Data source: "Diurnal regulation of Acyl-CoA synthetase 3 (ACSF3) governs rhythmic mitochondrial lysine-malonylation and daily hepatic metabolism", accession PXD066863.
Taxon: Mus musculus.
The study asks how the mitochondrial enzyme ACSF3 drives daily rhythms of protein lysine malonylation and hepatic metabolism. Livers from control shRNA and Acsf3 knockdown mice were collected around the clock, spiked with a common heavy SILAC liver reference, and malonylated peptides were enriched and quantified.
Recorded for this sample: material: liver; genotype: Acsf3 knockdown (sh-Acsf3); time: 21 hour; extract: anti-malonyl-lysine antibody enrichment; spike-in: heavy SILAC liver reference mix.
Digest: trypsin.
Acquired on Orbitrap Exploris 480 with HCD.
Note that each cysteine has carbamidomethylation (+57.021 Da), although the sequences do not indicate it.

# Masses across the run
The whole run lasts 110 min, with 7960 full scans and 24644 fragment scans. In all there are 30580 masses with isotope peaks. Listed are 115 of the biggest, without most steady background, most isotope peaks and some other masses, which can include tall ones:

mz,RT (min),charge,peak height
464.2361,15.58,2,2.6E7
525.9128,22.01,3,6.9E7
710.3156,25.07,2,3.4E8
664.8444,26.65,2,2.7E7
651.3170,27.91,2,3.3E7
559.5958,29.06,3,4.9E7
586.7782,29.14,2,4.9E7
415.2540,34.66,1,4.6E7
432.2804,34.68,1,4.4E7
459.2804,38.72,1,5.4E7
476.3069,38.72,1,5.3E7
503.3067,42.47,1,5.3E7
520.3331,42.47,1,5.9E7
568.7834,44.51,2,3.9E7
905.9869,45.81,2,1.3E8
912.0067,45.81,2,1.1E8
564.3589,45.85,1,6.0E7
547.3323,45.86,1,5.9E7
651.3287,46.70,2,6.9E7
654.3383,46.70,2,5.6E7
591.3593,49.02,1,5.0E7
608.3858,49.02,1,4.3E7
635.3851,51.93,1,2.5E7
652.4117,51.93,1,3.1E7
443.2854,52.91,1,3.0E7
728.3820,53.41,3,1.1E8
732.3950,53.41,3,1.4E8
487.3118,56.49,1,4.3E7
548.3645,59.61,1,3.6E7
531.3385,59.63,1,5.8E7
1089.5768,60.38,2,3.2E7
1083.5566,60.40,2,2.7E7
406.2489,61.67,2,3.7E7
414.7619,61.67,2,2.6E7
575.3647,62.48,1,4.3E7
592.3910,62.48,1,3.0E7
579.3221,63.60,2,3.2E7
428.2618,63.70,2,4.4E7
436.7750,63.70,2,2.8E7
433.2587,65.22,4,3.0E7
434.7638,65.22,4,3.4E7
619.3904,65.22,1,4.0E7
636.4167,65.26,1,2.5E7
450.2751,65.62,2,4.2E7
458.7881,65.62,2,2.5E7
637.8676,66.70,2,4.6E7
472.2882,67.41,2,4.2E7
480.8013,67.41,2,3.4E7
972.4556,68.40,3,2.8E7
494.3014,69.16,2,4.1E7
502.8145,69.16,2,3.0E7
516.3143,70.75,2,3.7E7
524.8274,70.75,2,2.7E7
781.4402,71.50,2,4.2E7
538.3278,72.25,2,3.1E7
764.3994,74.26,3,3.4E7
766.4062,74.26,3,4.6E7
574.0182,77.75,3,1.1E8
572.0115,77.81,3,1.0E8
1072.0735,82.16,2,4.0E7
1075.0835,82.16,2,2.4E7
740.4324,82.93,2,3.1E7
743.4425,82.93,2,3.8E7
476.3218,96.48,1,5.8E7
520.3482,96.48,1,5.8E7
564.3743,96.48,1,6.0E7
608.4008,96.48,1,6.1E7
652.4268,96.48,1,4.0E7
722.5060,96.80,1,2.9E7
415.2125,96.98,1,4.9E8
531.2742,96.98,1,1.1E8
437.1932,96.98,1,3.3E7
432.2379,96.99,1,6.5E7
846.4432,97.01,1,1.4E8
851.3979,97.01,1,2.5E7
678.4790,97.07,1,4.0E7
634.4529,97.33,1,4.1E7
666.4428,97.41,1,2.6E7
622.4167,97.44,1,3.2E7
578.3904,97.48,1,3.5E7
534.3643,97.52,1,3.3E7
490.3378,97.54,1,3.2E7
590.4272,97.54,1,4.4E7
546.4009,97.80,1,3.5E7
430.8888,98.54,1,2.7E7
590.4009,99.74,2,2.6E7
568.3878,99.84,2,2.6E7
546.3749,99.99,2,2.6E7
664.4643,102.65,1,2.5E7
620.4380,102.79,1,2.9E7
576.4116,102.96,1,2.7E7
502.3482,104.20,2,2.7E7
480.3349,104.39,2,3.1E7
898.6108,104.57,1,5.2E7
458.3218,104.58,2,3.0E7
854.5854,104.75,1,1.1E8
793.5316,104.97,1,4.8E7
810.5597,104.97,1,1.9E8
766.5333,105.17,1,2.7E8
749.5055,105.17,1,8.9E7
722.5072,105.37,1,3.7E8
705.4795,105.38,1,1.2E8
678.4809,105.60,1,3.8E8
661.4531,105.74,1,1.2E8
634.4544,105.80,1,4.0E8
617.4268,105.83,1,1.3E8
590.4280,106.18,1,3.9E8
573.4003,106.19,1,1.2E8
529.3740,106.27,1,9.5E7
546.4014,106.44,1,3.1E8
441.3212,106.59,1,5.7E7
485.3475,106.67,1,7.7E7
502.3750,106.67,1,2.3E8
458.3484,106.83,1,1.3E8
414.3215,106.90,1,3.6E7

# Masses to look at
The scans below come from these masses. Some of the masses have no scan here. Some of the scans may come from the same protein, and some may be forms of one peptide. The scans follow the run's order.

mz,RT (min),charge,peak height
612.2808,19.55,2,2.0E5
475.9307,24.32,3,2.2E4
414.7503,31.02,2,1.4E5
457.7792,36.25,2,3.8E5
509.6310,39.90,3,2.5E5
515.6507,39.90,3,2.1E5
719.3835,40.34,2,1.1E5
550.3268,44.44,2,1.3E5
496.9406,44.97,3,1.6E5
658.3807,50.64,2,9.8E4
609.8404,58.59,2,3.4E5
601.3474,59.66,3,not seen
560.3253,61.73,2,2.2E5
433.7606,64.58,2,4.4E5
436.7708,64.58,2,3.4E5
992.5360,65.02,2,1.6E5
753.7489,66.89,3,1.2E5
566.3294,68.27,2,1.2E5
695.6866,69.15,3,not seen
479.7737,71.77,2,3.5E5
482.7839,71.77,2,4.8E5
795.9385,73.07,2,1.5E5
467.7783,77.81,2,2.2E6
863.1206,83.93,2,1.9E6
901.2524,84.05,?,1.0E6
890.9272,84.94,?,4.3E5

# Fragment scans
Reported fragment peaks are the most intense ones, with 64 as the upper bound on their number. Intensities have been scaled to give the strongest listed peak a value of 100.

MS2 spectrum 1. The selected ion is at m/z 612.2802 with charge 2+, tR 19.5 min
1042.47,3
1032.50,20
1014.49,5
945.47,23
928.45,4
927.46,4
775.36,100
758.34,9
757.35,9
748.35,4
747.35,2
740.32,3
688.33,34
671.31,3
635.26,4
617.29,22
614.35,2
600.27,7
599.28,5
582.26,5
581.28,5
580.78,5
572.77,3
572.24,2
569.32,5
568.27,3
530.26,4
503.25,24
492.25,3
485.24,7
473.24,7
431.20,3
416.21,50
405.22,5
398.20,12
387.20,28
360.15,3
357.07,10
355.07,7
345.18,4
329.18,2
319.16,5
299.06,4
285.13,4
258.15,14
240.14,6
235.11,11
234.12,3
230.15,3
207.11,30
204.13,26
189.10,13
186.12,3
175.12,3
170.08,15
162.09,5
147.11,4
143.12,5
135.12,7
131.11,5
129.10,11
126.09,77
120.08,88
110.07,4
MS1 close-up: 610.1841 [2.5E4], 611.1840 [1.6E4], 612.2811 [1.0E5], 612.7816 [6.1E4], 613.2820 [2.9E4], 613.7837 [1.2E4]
Assignments:
120.08 immonium F
129.10 y1-H2O
147.11 y1
186.12 y2-H2O
204.13 y2
207.11 a2
235.11 b2
319.16 y3
360.15 SANS internal
398.20 y4-H2O
416.21 y4
431.20 b3-H2O
485.24 y5-H2O
503.25 y5
599.28 y6-H2O
600.27 y6-NH3
617.29 y6
671.31 y7-NH3
688.33 y7
757.35 y8-H2O
758.34 y8-NH3
775.36 y8
Likeliest peptide: FSK[Malonyl]SANSPDGK
Match probability: 0.99
Close rivals: none close

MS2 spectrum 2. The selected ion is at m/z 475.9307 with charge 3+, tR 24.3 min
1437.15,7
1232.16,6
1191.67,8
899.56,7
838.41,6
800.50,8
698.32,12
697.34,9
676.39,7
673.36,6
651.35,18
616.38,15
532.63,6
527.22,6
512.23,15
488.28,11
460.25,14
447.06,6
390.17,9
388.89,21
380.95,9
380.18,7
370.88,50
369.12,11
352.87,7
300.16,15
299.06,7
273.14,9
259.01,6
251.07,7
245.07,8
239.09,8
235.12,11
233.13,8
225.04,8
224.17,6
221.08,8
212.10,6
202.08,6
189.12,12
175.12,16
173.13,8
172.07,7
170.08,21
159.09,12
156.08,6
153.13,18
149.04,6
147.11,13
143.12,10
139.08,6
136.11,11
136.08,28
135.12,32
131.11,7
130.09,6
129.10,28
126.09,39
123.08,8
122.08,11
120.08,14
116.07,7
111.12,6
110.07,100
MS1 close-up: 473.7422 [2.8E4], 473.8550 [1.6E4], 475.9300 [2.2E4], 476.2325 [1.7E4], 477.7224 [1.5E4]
Assignments:
110.07 immonium H
135.12 y1-H2O
136.08 immonium Y
136.11 y1-NH3
153.13 y1
224.17 y2
235.12 b2
300.16 EVA internal
380.18 b3-H2O
390.17 PYE internal
527.22 b4
616.38 y5
673.36 PYEVAI internal
697.34 b6
800.50 y7
899.56 y8
1191.67 y10
Likeliest peptide: HPYEVAIK[Label:13C(6)]EEAK[Label:13C(6)]
Match probability: 0.99
Close rivals: none close

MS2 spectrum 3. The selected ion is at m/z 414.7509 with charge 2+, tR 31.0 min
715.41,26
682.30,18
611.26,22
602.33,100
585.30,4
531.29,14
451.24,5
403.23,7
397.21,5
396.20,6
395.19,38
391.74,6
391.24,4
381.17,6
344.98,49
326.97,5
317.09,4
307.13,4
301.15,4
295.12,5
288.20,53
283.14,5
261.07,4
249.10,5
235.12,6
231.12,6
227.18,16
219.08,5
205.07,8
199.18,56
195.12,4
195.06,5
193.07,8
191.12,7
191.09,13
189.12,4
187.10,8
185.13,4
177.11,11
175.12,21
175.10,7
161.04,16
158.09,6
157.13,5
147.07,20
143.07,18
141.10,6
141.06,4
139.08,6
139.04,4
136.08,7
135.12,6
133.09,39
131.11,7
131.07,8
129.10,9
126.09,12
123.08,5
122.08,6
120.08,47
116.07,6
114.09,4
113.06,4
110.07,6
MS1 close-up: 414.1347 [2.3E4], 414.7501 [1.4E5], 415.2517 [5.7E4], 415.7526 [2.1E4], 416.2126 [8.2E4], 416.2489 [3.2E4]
Assignments:
158.09 y1-NH3
175.12 y1
199.18 a2
227.18 b2
288.20 y2
403.23 y3
531.29 y4
585.30 y5-NH3
602.33 y5
715.41 y6
Likeliest peptide: LLAQDIR
Match probability: 0.99
Close rivals: none close

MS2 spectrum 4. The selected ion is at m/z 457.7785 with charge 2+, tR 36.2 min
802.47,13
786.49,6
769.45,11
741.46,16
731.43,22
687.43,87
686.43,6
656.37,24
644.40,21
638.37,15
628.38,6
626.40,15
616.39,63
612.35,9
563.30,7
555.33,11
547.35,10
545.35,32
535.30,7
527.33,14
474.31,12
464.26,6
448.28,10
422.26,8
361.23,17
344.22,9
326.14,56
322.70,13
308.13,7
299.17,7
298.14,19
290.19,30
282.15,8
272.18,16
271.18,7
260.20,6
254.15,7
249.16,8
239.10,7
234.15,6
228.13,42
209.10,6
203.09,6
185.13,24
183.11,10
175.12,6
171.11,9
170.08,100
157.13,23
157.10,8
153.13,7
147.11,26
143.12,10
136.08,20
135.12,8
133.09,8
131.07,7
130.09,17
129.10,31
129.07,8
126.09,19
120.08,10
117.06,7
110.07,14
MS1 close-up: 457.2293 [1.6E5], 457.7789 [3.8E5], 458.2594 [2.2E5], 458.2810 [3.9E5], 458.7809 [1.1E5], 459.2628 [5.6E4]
Assignments:
110.07 immonium H
135.12 y1-H2O
153.13 y1
272.18 y2-H2O
290.19 y2
474.31 y4
545.35 y5
786.49 y7
Likeliest peptide: QIQAALHK[Label:13C(6)]
Match probability: 0.40
Close rivals: QLQAALHK[Label:13C(6)], probability 0.40

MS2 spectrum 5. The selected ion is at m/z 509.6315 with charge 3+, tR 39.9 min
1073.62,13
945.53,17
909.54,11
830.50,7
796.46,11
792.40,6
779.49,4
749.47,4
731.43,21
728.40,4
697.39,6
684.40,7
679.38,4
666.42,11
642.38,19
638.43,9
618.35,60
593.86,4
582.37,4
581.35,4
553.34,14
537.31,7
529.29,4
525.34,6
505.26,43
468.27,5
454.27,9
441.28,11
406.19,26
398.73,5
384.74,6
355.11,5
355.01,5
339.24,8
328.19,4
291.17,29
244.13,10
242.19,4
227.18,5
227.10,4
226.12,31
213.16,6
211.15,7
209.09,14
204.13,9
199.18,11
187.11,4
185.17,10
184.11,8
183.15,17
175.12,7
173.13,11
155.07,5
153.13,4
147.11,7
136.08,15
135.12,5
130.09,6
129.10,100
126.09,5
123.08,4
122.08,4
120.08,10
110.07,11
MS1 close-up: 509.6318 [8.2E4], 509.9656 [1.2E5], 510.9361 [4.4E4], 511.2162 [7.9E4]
Assignments:
129.10 y1-H2O
130.09 y1-NH3
147.11 y1
183.15 PL-CO internal
185.17 VI-CO internal
187.11 y2-NH3
199.18 II-CO internal
204.13 y2
211.15 PL internal
213.16 VI internal
226.12 b2-H2O
227.10 b2-NH3
227.18 II internal
242.19 LK internal
244.13 b2
291.17 y3
328.19 DVI internal
339.24 KPL internal
398.73 b7 2+
406.19 y4
454.27 b4
505.26 y5
537.31 y10 2+
553.34 PLKDV internal
582.37 b5
593.86 y11 2+
618.35 y6
642.38 y12 2+
666.42 PLKDVI internal
679.38 b6-H2O
697.39 b6
731.43 y7
796.46 b7
830.50 y8
909.54 b8
945.53 y9
1073.62 y10
Likeliest peptide: DKPLKDVIIVDSGK
Match probability: 0.99
Close rivals: none close

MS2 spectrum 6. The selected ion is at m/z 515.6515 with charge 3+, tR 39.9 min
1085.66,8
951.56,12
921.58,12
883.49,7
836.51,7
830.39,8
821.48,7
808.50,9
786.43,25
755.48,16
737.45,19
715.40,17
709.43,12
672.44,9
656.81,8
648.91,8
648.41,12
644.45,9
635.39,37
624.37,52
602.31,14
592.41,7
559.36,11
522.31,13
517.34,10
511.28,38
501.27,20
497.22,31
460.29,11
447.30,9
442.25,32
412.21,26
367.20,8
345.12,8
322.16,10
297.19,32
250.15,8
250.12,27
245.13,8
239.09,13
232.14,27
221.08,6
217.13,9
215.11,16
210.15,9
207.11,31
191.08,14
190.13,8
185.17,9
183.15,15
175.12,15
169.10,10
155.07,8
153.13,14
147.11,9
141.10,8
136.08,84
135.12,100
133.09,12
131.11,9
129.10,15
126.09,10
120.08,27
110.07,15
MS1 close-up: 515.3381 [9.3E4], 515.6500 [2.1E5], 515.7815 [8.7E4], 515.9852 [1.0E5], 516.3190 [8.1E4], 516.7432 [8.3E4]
Assignments:
135.12 y1-H2O
153.13 y1
210.15 y2
232.14 b2-H2O
250.15 b2
297.19 y3
412.21 y4
460.29 b4
511.28 y5
559.36 PLK[Label:13C(6)]DV internal
624.37 y6
648.41 y12 2+
672.44 PLK[Label:13C(6)]DVI internal
709.43 b6
737.45 y7
808.50 b7
836.51 y8
921.58 b8
951.56 y9
1085.66 y10
Likeliest peptide: DK[Label:13C(6)]PLK[Label:13C(6)]DVIIVDSGK[Label:13C(6)]
Match probability: 0.99
Close rivals: none close

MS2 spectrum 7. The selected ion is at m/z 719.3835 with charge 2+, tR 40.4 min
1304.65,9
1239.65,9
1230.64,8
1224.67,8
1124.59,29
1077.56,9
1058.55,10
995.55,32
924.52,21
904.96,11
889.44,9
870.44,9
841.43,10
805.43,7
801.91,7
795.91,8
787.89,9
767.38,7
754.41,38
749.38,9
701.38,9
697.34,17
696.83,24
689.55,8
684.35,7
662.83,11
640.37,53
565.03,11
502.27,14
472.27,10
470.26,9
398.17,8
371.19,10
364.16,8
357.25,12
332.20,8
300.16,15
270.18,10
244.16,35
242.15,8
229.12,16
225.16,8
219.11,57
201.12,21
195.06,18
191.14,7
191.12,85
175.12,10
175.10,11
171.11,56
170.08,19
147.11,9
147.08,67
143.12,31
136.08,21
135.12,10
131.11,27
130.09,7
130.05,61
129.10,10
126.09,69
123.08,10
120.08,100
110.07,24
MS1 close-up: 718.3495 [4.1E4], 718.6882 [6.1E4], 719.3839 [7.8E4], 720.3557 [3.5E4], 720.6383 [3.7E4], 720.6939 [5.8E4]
Assignments:
129.10 y1-H2O
130.09 y1-NH3
143.12 a2
147.11 y1
171.11 b2
244.16 y2
270.18 b3
300.16 AVE internal
357.25 y3
371.19 AVEA internal
398.17 NPAD internal
470.26 b5
640.37 y6
684.35 b6
754.41 y7
Likeliest peptide: VAVEAK[Malonyl]NPADLPK
Match probability: 0.99
Close rivals: none close

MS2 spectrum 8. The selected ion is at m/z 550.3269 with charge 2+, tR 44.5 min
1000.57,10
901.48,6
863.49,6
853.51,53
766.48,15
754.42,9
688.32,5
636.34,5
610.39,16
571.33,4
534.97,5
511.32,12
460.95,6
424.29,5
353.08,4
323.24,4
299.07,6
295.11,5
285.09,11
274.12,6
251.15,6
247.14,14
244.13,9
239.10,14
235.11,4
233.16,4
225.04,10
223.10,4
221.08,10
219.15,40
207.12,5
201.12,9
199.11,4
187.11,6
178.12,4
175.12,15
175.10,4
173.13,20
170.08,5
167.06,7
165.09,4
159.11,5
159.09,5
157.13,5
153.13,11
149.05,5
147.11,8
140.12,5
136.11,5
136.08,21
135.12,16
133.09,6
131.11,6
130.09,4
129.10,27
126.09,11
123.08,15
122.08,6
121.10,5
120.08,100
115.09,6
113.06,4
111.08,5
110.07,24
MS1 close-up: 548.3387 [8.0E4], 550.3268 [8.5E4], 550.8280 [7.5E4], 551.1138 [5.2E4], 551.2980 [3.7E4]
Assignments:
120.08 immonium F
135.12 y1-H2O
136.11 y1-NH3
153.13 y1
159.11 VS-CO internal
187.11 VS internal
219.15 a2
244.13 SGV internal
247.14 b2
323.24 y3
424.29 y4
511.32 y5
571.33 b6-H2O
610.39 y6
766.48 y8
853.51 y9
1000.57 y10
Likeliest peptide: VFSGVVSTGLK[Label:13C(6)]
Match probability: 0.99
Close rivals: none close

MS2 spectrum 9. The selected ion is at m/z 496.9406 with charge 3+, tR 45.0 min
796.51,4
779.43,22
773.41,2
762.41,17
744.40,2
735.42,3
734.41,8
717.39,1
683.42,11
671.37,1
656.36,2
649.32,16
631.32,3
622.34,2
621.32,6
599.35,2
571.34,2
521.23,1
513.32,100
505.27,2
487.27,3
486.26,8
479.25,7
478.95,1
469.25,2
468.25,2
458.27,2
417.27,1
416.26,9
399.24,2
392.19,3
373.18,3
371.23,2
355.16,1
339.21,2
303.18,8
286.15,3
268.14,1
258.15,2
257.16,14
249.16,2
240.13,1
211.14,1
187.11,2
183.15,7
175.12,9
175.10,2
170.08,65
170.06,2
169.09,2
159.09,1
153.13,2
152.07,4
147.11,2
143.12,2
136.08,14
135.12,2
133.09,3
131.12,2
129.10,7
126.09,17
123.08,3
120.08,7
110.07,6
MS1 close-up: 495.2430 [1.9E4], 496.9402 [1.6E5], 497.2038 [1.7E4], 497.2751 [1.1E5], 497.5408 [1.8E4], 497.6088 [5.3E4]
Assignments:
136.08 immonium Y
175.12 y1
183.15 PI-CO internal
211.14 PI internal
240.13 b2-H2O
257.16 y4 2+
258.15 b2
286.15 y2-NH3
303.18 y2
339.21 PIQ internal
355.16 b3-H2O
373.18 b3
399.24 y3-NH3
416.26 y3
486.26 b4
513.32 y4
521.23 EDLY internal
621.32 a5
649.32 b5
734.41 a6
744.40 b6-H2O
762.41 b6
Likeliest peptide: KEDLYLK[Malonyl]PIQR
Match probability: 0.99
Close rivals: none close

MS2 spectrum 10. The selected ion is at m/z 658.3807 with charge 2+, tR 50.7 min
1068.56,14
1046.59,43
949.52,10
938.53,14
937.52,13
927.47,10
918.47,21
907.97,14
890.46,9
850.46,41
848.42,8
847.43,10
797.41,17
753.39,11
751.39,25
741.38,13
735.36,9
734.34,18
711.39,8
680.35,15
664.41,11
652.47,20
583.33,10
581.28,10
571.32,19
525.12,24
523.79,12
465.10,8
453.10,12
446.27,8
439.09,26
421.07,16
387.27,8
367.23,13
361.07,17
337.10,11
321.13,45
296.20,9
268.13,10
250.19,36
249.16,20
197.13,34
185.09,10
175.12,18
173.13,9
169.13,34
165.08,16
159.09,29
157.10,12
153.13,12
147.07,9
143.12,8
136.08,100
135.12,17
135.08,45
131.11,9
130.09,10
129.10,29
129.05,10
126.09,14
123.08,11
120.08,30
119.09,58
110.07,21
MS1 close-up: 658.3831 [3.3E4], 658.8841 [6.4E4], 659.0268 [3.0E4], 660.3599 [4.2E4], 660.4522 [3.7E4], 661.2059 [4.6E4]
Assignments:
129.10 a2
135.12 y1-H2O
153.13 y1
157.10 b2
250.19 y2
296.20 PVV internal
367.23 b4
523.79 y10 2+
581.28 y5
680.35 y6
751.39 y7
850.46 y8
949.52 y9
1046.59 y10
Likeliest peptide: VGIPVVAVESDPK[Label:13C(6)]
Match probability: 0.99
Close rivals: none close

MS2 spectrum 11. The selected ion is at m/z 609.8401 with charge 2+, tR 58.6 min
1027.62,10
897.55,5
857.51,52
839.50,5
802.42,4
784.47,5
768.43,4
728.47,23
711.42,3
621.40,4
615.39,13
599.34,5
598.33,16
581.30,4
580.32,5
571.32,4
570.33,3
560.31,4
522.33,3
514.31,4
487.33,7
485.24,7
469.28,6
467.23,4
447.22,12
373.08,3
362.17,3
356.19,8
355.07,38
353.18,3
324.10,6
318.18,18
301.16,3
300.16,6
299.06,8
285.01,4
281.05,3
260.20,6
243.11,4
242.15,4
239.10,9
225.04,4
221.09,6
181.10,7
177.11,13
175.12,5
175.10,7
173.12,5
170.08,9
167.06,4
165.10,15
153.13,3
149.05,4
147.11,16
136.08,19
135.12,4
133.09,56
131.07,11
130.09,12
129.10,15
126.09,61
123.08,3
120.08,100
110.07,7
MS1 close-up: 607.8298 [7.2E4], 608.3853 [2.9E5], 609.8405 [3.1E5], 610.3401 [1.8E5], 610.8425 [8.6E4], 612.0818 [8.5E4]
Assignments:
120.08 immonium F
129.10 y1-H2O
130.09 y1-NH3
147.11 y1
260.20 y2
356.19 IQN internal
362.17 b2
469.28 IQNL internal
485.24 EIQN internal
487.33 y4
615.39 y5
728.47 y6
839.50 y7-H2O
857.51 y7
Likeliest peptide: FK[Malonyl]EIQNLIK
Match probability: 0.99
Close rivals: none close

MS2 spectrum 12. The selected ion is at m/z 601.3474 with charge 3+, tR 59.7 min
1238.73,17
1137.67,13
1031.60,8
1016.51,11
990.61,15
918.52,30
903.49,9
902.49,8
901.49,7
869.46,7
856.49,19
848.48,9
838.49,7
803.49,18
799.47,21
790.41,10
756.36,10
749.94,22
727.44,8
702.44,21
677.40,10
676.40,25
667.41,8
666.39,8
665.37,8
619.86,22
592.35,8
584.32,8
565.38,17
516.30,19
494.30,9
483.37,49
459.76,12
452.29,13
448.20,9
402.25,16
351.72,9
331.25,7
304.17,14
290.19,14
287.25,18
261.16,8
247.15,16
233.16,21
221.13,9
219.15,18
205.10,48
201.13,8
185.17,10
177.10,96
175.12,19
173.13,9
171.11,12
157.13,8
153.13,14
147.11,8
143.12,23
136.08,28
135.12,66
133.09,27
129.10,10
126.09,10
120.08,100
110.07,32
Assignments:
120.08 immonium F
135.12 y1-H2O
153.13 y1
177.10 a2
205.10 b2
219.15 FV-CO internal
233.16 FI-CO internal
247.15 FV internal
261.16 FI internal
287.25 y2
304.17 b3
331.25 PVK[Label:13C(6)] internal
483.37 y4
619.86 y10 2+
665.37 b6
667.41 y11-H2O 2+
676.40 y11 2+
727.44 y6
749.94 y12 2+
799.47 y13 2+
838.49 y7-H2O
856.49 y7
990.61 y8
1137.67 y9
1238.73 y10
Likeliest peptide: GFVFITFK[Label:13C(6)]EEDPVK[Label:13C(6)]K[Label:13C(6)]
Match probability: 0.99
Close rivals: none close

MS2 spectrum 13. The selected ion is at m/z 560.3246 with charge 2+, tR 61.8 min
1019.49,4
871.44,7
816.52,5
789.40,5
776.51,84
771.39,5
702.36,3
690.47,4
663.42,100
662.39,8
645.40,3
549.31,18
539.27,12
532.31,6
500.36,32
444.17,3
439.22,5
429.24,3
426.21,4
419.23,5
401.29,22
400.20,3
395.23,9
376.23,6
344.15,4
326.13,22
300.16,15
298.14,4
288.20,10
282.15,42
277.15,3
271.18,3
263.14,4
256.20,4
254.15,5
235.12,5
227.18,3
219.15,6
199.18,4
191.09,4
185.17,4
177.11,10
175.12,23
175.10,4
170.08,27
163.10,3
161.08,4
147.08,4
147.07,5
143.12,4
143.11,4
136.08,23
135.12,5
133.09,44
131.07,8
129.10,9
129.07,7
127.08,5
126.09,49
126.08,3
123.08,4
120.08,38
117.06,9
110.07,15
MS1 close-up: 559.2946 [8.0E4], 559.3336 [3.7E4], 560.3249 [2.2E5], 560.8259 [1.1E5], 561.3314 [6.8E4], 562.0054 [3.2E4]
Assignments:
136.08 immonium Y
175.12 y1
199.18 LL-CO internal
227.18 LL internal
263.14 YV internal
271.18 y2-NH3
277.15 IY internal
288.20 y2
326.13 b2-H2O
344.15 b2
376.23 IYV internal
401.29 y3
429.24 a3
439.22 b3-H2O
500.36 y4
663.42 y5
776.51 y6
Likeliest peptide: EK[Malonyl]IYVLLR
Match probability: 0.99
Close rivals: none close

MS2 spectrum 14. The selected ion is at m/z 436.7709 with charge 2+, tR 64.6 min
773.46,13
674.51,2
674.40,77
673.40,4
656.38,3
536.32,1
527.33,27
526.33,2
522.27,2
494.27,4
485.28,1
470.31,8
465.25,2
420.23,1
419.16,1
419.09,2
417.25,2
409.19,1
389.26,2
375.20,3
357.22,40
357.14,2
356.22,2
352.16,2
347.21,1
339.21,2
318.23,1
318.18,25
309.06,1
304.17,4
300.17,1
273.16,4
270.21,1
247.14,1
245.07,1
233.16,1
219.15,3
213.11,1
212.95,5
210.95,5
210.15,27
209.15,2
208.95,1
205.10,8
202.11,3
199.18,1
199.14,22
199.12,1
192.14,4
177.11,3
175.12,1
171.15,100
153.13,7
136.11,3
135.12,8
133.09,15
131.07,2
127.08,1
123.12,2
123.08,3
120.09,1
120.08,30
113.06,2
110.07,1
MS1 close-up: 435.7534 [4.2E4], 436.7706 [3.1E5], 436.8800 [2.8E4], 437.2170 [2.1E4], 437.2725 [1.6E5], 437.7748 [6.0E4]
Assignments:
120.08 immonium F
135.12 y1-H2O
136.11 y1-NH3
153.13 y1
171.15 a2
192.14 y2-H2O
199.14 b2
205.10 FG internal
210.15 y2
219.15 VF-CO internal
247.14 VF internal
304.17 VFG internal
318.18 FGL internal
339.21 y3-H2O
357.22 y3
375.20 GLFG internal
465.25 FGLF internal
470.31 y4
527.33 y5
674.40 y6
773.46 y7
Likeliest peptide: VVFGLFGK[Label:13C(6)]
Match probability: 0.99
Close rivals: none close

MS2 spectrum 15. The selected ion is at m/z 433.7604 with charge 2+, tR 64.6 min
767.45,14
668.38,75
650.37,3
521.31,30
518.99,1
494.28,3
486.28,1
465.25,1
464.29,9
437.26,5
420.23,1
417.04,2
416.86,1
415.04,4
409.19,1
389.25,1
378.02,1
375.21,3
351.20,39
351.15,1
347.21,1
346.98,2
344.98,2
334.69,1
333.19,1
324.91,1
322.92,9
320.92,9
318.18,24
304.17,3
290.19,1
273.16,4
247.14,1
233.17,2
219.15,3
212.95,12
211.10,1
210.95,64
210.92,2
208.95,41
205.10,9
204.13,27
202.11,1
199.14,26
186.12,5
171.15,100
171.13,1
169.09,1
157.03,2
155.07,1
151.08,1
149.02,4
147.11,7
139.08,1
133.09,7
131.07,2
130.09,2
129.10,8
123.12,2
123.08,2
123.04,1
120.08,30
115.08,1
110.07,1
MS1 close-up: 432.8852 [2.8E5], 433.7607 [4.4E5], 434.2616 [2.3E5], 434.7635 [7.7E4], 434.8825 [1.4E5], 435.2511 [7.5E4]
Against scan 14, the neutral mass is about 6.02 Da lighter. The peaks in common include scan 14's b2. Shifted by that mass: that scan's y1 to 147.11, y2 to 204.13, y3 to 351.20, y4 to 464.29, y5 to 521.31.
Assignments:
120.08 immonium F
129.10 y1-H2O
130.09 y1-NH3
147.11 y1
171.15 a2
186.12 y2-H2O
199.14 b2
204.13 y2
205.10 FG internal
219.15 VF-CO internal
247.14 VF internal
304.17 VFG internal
318.18 FGL internal
333.19 y3-H2O
334.69 y6 2+
351.20 y3
375.21 GLFG internal
464.29 y4
465.25 FGLF internal
521.31 y5
668.38 y6
767.45 y7
Likeliest peptide: VVFGLFGK
Match probability: 0.99
Close rivals: none close

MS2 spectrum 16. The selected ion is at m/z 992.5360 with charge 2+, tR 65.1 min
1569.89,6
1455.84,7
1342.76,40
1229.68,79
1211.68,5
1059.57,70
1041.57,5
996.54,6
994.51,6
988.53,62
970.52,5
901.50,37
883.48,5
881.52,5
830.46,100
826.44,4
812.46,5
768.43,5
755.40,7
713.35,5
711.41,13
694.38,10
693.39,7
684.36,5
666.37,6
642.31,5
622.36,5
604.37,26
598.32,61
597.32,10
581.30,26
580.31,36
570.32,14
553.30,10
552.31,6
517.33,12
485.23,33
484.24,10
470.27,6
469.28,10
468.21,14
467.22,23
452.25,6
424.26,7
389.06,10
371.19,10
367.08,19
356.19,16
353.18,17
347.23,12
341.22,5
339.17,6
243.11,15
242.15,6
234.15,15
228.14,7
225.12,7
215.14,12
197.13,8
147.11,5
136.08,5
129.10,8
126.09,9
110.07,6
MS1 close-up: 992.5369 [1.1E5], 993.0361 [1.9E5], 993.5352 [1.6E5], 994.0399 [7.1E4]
Assignments:
129.10 y1-H2O
147.11 y1
215.14 a2
225.12 b2-H2O
228.14 NL internal
234.15 y2
242.15 IQ internal
243.11 QN internal
341.22 NLI internal
347.23 y3
353.18 b3-H2O
356.19 IQN internal
371.19 b3
467.22 b4-H2O
468.21 b4-NH3
484.24 PESGL internal
485.23 b4
517.33 y5
570.32 a5
580.31 b5-H2O
581.30 b5-NH3
597.32 PESGLL internal
598.32 b5
604.37 y6
693.39 b6-H2O
694.38 b6-NH3
711.41 b6
812.46 y8-H2O
830.46 y8
883.48 y9-H2O
901.50 y9
970.52 y10-H2O
988.53 y10
996.54 b8
1041.57 y11-H2O
1059.57 y11
Likeliest peptide: EIQNLIK[Malonyl]ASAPESGLLSK
Match probability: 0.99
Close rivals: none close

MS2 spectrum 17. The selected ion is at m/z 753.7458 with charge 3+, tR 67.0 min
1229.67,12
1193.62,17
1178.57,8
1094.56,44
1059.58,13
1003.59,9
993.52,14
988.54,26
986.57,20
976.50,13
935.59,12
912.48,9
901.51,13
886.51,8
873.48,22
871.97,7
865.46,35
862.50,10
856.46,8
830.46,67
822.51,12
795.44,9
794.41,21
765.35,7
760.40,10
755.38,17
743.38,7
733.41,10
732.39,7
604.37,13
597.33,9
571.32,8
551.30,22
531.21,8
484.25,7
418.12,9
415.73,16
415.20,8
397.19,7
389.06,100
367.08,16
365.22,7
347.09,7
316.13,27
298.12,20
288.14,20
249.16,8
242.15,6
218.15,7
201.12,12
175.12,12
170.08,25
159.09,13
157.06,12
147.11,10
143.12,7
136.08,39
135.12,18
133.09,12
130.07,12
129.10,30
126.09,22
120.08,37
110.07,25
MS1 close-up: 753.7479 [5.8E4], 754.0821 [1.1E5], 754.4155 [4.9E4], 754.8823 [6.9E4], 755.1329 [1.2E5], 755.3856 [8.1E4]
Against scan 16, the neutral mass is about 275.16 Da heavier. The peaks in common include scan 16's y1, y6, y8, y9, y10 and y11. Moved by the same mass: that scan's b4 to 760.40 (b6 here), b5 to 873.48 (b7 here), b6 to 986.57 (b8 here).
Assignments:
120.08 immonium F
129.10 y1-H2O
147.11 y1
415.73 y8 2+
604.37 y6
733.41 y7
743.38 b6-NH3
760.40 b6
830.46 y8
856.46 b7-NH3
871.97 b15 2+
873.48 b7
901.51 y9
986.57 b8
988.54 y10
1059.58 y11
Likeliest peptide: FKEIQNLIK[Malonyl]ASAPESGLLSK
Match probability: 0.99
Close rivals: none close

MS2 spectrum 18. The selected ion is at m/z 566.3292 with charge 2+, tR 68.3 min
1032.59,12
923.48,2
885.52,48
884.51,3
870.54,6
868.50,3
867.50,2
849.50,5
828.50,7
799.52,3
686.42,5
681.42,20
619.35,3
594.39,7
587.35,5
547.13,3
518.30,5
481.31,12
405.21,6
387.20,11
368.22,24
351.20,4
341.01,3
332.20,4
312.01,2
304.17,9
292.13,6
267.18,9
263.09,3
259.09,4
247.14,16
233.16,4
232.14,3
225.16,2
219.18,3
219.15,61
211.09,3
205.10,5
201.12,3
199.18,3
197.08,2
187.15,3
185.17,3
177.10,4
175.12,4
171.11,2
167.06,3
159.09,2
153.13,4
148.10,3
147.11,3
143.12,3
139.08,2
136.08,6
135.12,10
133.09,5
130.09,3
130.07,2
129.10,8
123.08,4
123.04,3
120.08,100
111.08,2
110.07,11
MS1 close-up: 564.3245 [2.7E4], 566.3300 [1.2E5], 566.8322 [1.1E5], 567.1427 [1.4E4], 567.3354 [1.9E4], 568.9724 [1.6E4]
Assignments:
120.08 immonium F
135.12 y1-H2O
153.13 y1
177.10 FG-CO internal
201.12 SL internal
205.10 FG internal
219.15 a2
247.14 b2
267.18 y2
292.13 GFS internal
304.17 b3
351.20 y3-NH3
368.22 y3
405.21 GFSL internal
481.31 y4
594.39 y5
681.42 y6
828.50 y7
867.50 y8-H2O
868.50 y8-NH3
885.52 y8
1032.59 y9
Likeliest peptide: VFGFSLITNK[Label:13C(6)]
Match probability: 0.99
Close rivals: none close

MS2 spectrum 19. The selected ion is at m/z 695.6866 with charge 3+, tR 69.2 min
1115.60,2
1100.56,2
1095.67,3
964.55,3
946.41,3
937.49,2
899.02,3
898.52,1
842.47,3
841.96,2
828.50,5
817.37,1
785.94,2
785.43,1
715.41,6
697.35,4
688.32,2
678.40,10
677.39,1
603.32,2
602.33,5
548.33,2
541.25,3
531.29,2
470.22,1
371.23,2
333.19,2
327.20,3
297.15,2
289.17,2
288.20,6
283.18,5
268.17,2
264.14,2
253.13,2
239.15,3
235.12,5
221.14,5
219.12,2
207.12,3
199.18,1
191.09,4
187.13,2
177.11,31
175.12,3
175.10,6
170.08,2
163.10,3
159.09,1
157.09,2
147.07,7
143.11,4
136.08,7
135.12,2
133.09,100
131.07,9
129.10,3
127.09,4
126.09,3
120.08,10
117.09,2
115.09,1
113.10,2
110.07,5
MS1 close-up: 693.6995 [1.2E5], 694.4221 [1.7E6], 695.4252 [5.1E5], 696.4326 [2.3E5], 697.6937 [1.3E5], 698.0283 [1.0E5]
Against scan 3, the neutral mass is about 1256.55 Da heavier. Shared peaks include scan 3's y1, y2, y4, y5 and y6.
Assignments:
110.07 immonium H
120.08 immonium F
175.12 y1
288.20 y2
470.22 b5
531.29 y4
541.25 b6
602.33 y5
688.32 b7
715.41 y6
817.37 b8
828.50 y7
946.41 b9
Likeliest peptide: GGHFAAFEEPK[Malonyl]LLAQDIR
Match probability: 0.99
Close rivals: none close

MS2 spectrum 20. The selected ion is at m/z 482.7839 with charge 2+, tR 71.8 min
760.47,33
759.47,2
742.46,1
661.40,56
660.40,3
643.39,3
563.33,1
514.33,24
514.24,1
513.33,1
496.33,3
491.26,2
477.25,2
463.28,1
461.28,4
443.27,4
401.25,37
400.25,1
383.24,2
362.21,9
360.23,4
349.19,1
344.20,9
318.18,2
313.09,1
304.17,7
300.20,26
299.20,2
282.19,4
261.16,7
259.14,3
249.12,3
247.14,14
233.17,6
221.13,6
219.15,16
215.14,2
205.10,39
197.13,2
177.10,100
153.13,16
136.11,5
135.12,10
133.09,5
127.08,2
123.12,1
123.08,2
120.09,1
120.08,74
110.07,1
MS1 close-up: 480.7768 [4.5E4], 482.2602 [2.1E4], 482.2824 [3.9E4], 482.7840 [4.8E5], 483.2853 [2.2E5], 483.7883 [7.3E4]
Against scan 12, this peptide measures about 837.47 Da lighter. Recurring here: scan 12's b2, b3 and y1. Moved by the same mass: scan 12's y9 to 300.20 (y2 here), y10 to 401.25 (y3 here).
Assignments:
120.08 immonium F
135.12 y1-H2O
136.11 y1-NH3
153.13 y1
177.10 a2
197.13 IT-H2O internal
205.10 b2
215.14 IT internal
219.15 FV-CO internal
221.13 TF-CO internal
233.17 FI-CO internal
247.14 FV internal
249.12 TF internal
261.16 FI internal
282.19 y2-H2O
300.20 y2
304.17 b3
344.20 FIT-H2O internal
360.23 VFI internal
362.21 FIT internal
383.24 y3-H2O
401.25 y3
461.28 VFIT internal
496.33 y4-H2O
514.33 y4
643.39 y5-H2O
661.40 y5
742.46 y6-H2O
760.47 y6
Likeliest peptide: GFVFITFK[Label:13C(6)]
Match probability: 0.99
Close rivals: none close

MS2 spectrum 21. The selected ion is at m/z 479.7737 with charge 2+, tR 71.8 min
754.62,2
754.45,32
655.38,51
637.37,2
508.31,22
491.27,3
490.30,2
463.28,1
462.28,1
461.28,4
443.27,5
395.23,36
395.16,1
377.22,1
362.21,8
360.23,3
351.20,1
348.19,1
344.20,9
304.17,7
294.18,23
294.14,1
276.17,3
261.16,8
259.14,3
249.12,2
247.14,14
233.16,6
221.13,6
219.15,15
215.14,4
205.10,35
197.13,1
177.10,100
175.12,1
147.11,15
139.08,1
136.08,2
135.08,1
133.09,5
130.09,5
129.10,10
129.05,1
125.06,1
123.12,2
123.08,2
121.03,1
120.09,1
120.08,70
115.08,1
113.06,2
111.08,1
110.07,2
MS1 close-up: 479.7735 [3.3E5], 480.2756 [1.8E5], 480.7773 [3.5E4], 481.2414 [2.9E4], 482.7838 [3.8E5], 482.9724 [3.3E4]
Compared with scan 20, this peptide measures about 6.02 Da lighter. Recurring here: scan 20's b2 and b3. Moved by the same mass: scan 20's y1 to 147.11, y2 to 294.18, y3 to 395.23, y4 to 508.31, y5 to 655.38.
Assignments:
120.08 immonium F
129.10 y1-H2O
130.09 y1-NH3
147.11 y1
177.10 a2
197.13 IT-H2O internal
205.10 b2
215.14 IT internal
219.15 FV-CO internal
221.13 TF-CO internal
233.16 FI-CO internal
247.14 FV internal
249.12 TF internal
261.16 FI internal
276.17 a3
294.18 y2
304.17 b3
344.20 FIT-H2O internal
360.23 VFI internal
362.21 FIT internal
377.22 y3-H2O
395.23 y3
490.30 y4-H2O
508.31 y4
637.37 y5-H2O
655.38 y5
754.45 y6
Likeliest peptide: GFVFITFK
Match probability: 0.99
Close rivals: none close

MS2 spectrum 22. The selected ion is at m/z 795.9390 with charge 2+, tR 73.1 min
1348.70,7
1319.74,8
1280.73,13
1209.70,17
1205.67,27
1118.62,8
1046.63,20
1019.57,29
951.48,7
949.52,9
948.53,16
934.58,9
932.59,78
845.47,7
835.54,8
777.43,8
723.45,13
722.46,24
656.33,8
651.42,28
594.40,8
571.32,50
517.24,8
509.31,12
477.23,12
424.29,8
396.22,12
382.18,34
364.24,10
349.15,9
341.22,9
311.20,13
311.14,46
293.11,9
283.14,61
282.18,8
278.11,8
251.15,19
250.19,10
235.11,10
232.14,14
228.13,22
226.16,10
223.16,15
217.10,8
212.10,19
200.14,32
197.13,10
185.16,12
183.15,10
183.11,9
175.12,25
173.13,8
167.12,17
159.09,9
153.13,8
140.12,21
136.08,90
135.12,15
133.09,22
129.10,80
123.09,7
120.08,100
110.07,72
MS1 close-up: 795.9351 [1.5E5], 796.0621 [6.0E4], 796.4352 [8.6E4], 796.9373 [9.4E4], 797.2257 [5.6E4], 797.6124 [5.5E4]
Assignments:
120.08 immonium F
135.12 y1-H2O
136.08 immonium Y
153.13 y1
212.10 NP internal
228.13 GGL internal
235.11 YA internal
278.11 YN internal
282.18 PLA internal
283.14 a2
311.14 b2
311.20 y3
341.22 GGLL internal
349.15 AYN internal
382.18 b3
424.29 y4
594.40 y6
651.42 y7
722.46 y8
835.54 y9
932.59 y10
1046.63 y11
1209.70 y12
1280.73 y13
Likeliest peptide: FYAYNPLAGGLLTGK[Label:13C(6)]
Match probability: 0.99
Close rivals: none close

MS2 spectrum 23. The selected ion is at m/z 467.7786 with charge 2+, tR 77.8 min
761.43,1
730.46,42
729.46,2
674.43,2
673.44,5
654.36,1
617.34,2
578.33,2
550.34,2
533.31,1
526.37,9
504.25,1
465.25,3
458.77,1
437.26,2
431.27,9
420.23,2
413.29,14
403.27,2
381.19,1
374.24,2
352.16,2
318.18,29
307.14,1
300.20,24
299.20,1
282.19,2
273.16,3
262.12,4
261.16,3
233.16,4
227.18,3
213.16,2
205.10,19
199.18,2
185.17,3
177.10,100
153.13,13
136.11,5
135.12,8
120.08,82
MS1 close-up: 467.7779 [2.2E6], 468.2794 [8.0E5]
Assignments:
120.08 immonium F
135.12 y1-H2O
136.11 y1-NH3
153.13 y1
177.10 a2
199.18 IL-CO internal
205.10 b2
227.18 IL internal
233.16 FI-CO internal
261.16 FI internal
262.12 b3
282.19 y2-H2O
300.20 y2
318.18 GFI internal
352.16 FGF internal
374.24 FIL internal
413.29 y3
431.27 GFIL internal
465.25 FGFI internal
526.37 y4
673.44 y5
730.46 y6
Likeliest peptide: GFGFILFK[Label:13C(6)]
Match probability: 0.99
Close rivals: none close

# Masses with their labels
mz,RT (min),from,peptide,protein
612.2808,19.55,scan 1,FSK[Malonyl]SANSPDGK,Eef2
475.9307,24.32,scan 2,HPYEVAIK[Label:13C(6)]EEAK[Label:13C(6)],Ehhadh
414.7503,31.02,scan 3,LLAQDIR,Ephx1
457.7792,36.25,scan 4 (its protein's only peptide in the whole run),QIQAALHK[Label:13C(6)] (only a guess),"Rimbp3, if the peptide is right (rests on one peptide)"
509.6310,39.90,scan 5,DKPLKDVIIVDSGK,Ppib
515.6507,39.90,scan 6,DK[Label:13C(6)]PLK[Label:13C(6)]DVIIVDSGK[Label:13C(6)],Ppib
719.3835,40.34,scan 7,VAVEAK[Malonyl]NPADLPK,Eef2
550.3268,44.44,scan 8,VFSGVVSTGLK[Label:13C(6)],Eef2
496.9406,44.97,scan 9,KEDLYLK[Malonyl]PIQR,Eef2
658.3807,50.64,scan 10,VGIPVVAVESDPK[Label:13C(6)],Ehhadh
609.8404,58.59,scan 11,FK[Malonyl]EIQNLIK,Isoc1
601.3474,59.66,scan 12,GFVFITFK[Label:13C(6)]EEDPVK[Label:13C(6)]K[Label:13C(6)],Hnrnpab
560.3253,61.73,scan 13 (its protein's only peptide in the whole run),EK[Malonyl]IYVLLR,Erh (rests on one peptide)
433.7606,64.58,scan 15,VVFGLFGK,Ppib
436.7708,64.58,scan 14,VVFGLFGK[Label:13C(6)],Ppib
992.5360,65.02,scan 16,EIQNLIK[Malonyl]ASAPESGLLSK,Isoc1
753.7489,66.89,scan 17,FKEIQNLIK[Malonyl]ASAPESGLLSK,Isoc1
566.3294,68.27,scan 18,VFGFSLITNK[Label:13C(6)],Pnp
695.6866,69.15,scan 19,GGHFAAFEEPK[Malonyl]LLAQDIR,Ephx1
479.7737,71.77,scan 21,GFVFITFK,Hnrnpab
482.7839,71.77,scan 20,GFVFITFK[Label:13C(6)],Hnrnpab
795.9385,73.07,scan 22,FYAYNPLAGGLLTGK[Label:13C(6)],Akr7a2
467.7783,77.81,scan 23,GFGFILFK[Label:13C(6)],Hnrnpab
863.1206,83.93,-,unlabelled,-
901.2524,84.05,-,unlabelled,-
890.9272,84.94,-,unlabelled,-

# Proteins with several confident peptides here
- Scans 1, 7, 8 and 9: 4 peptides of Elongation factor 2 (Eef2, P58252). These scans cover residues 273-283, 416-426, 439-449 and 507-519 of its 858 residues.
- Scans 2 and 10: 2 peptides of Peroxisomal bifunctional enzyme (Ehhadh, Q9DBM2). These scans cover residues 241-252 and 317-329 of its 718 residues.
- Scans 3 and 19: 2 peptides of Epoxide hydrolase 1 (Ephx1, Q9D379). These scans cover residues 429-446 of its 455 residues.
- Scans 5, 6, 14 and 15: 2 peptides of Peptidyl-prolyl cis-trans isomerase B (Ppib, P24369). These scans cover residues 60-67 and 191-204 of its 216 residues.
- Scans 11, 16 and 17: 3 peptides of Isochorismatase domain-containing protein 1 (Isoc1, Q91V64). These scans cover residues 277-296 of its 297 residues.
- Scans 12, 20, 21 and 23: 3 peptides of Heterogeneous nuclear ribonucleoprotein A/B (Hnrnpab, Q99020). These scans cover residues 117-124 and 201-215 of its 285 residues.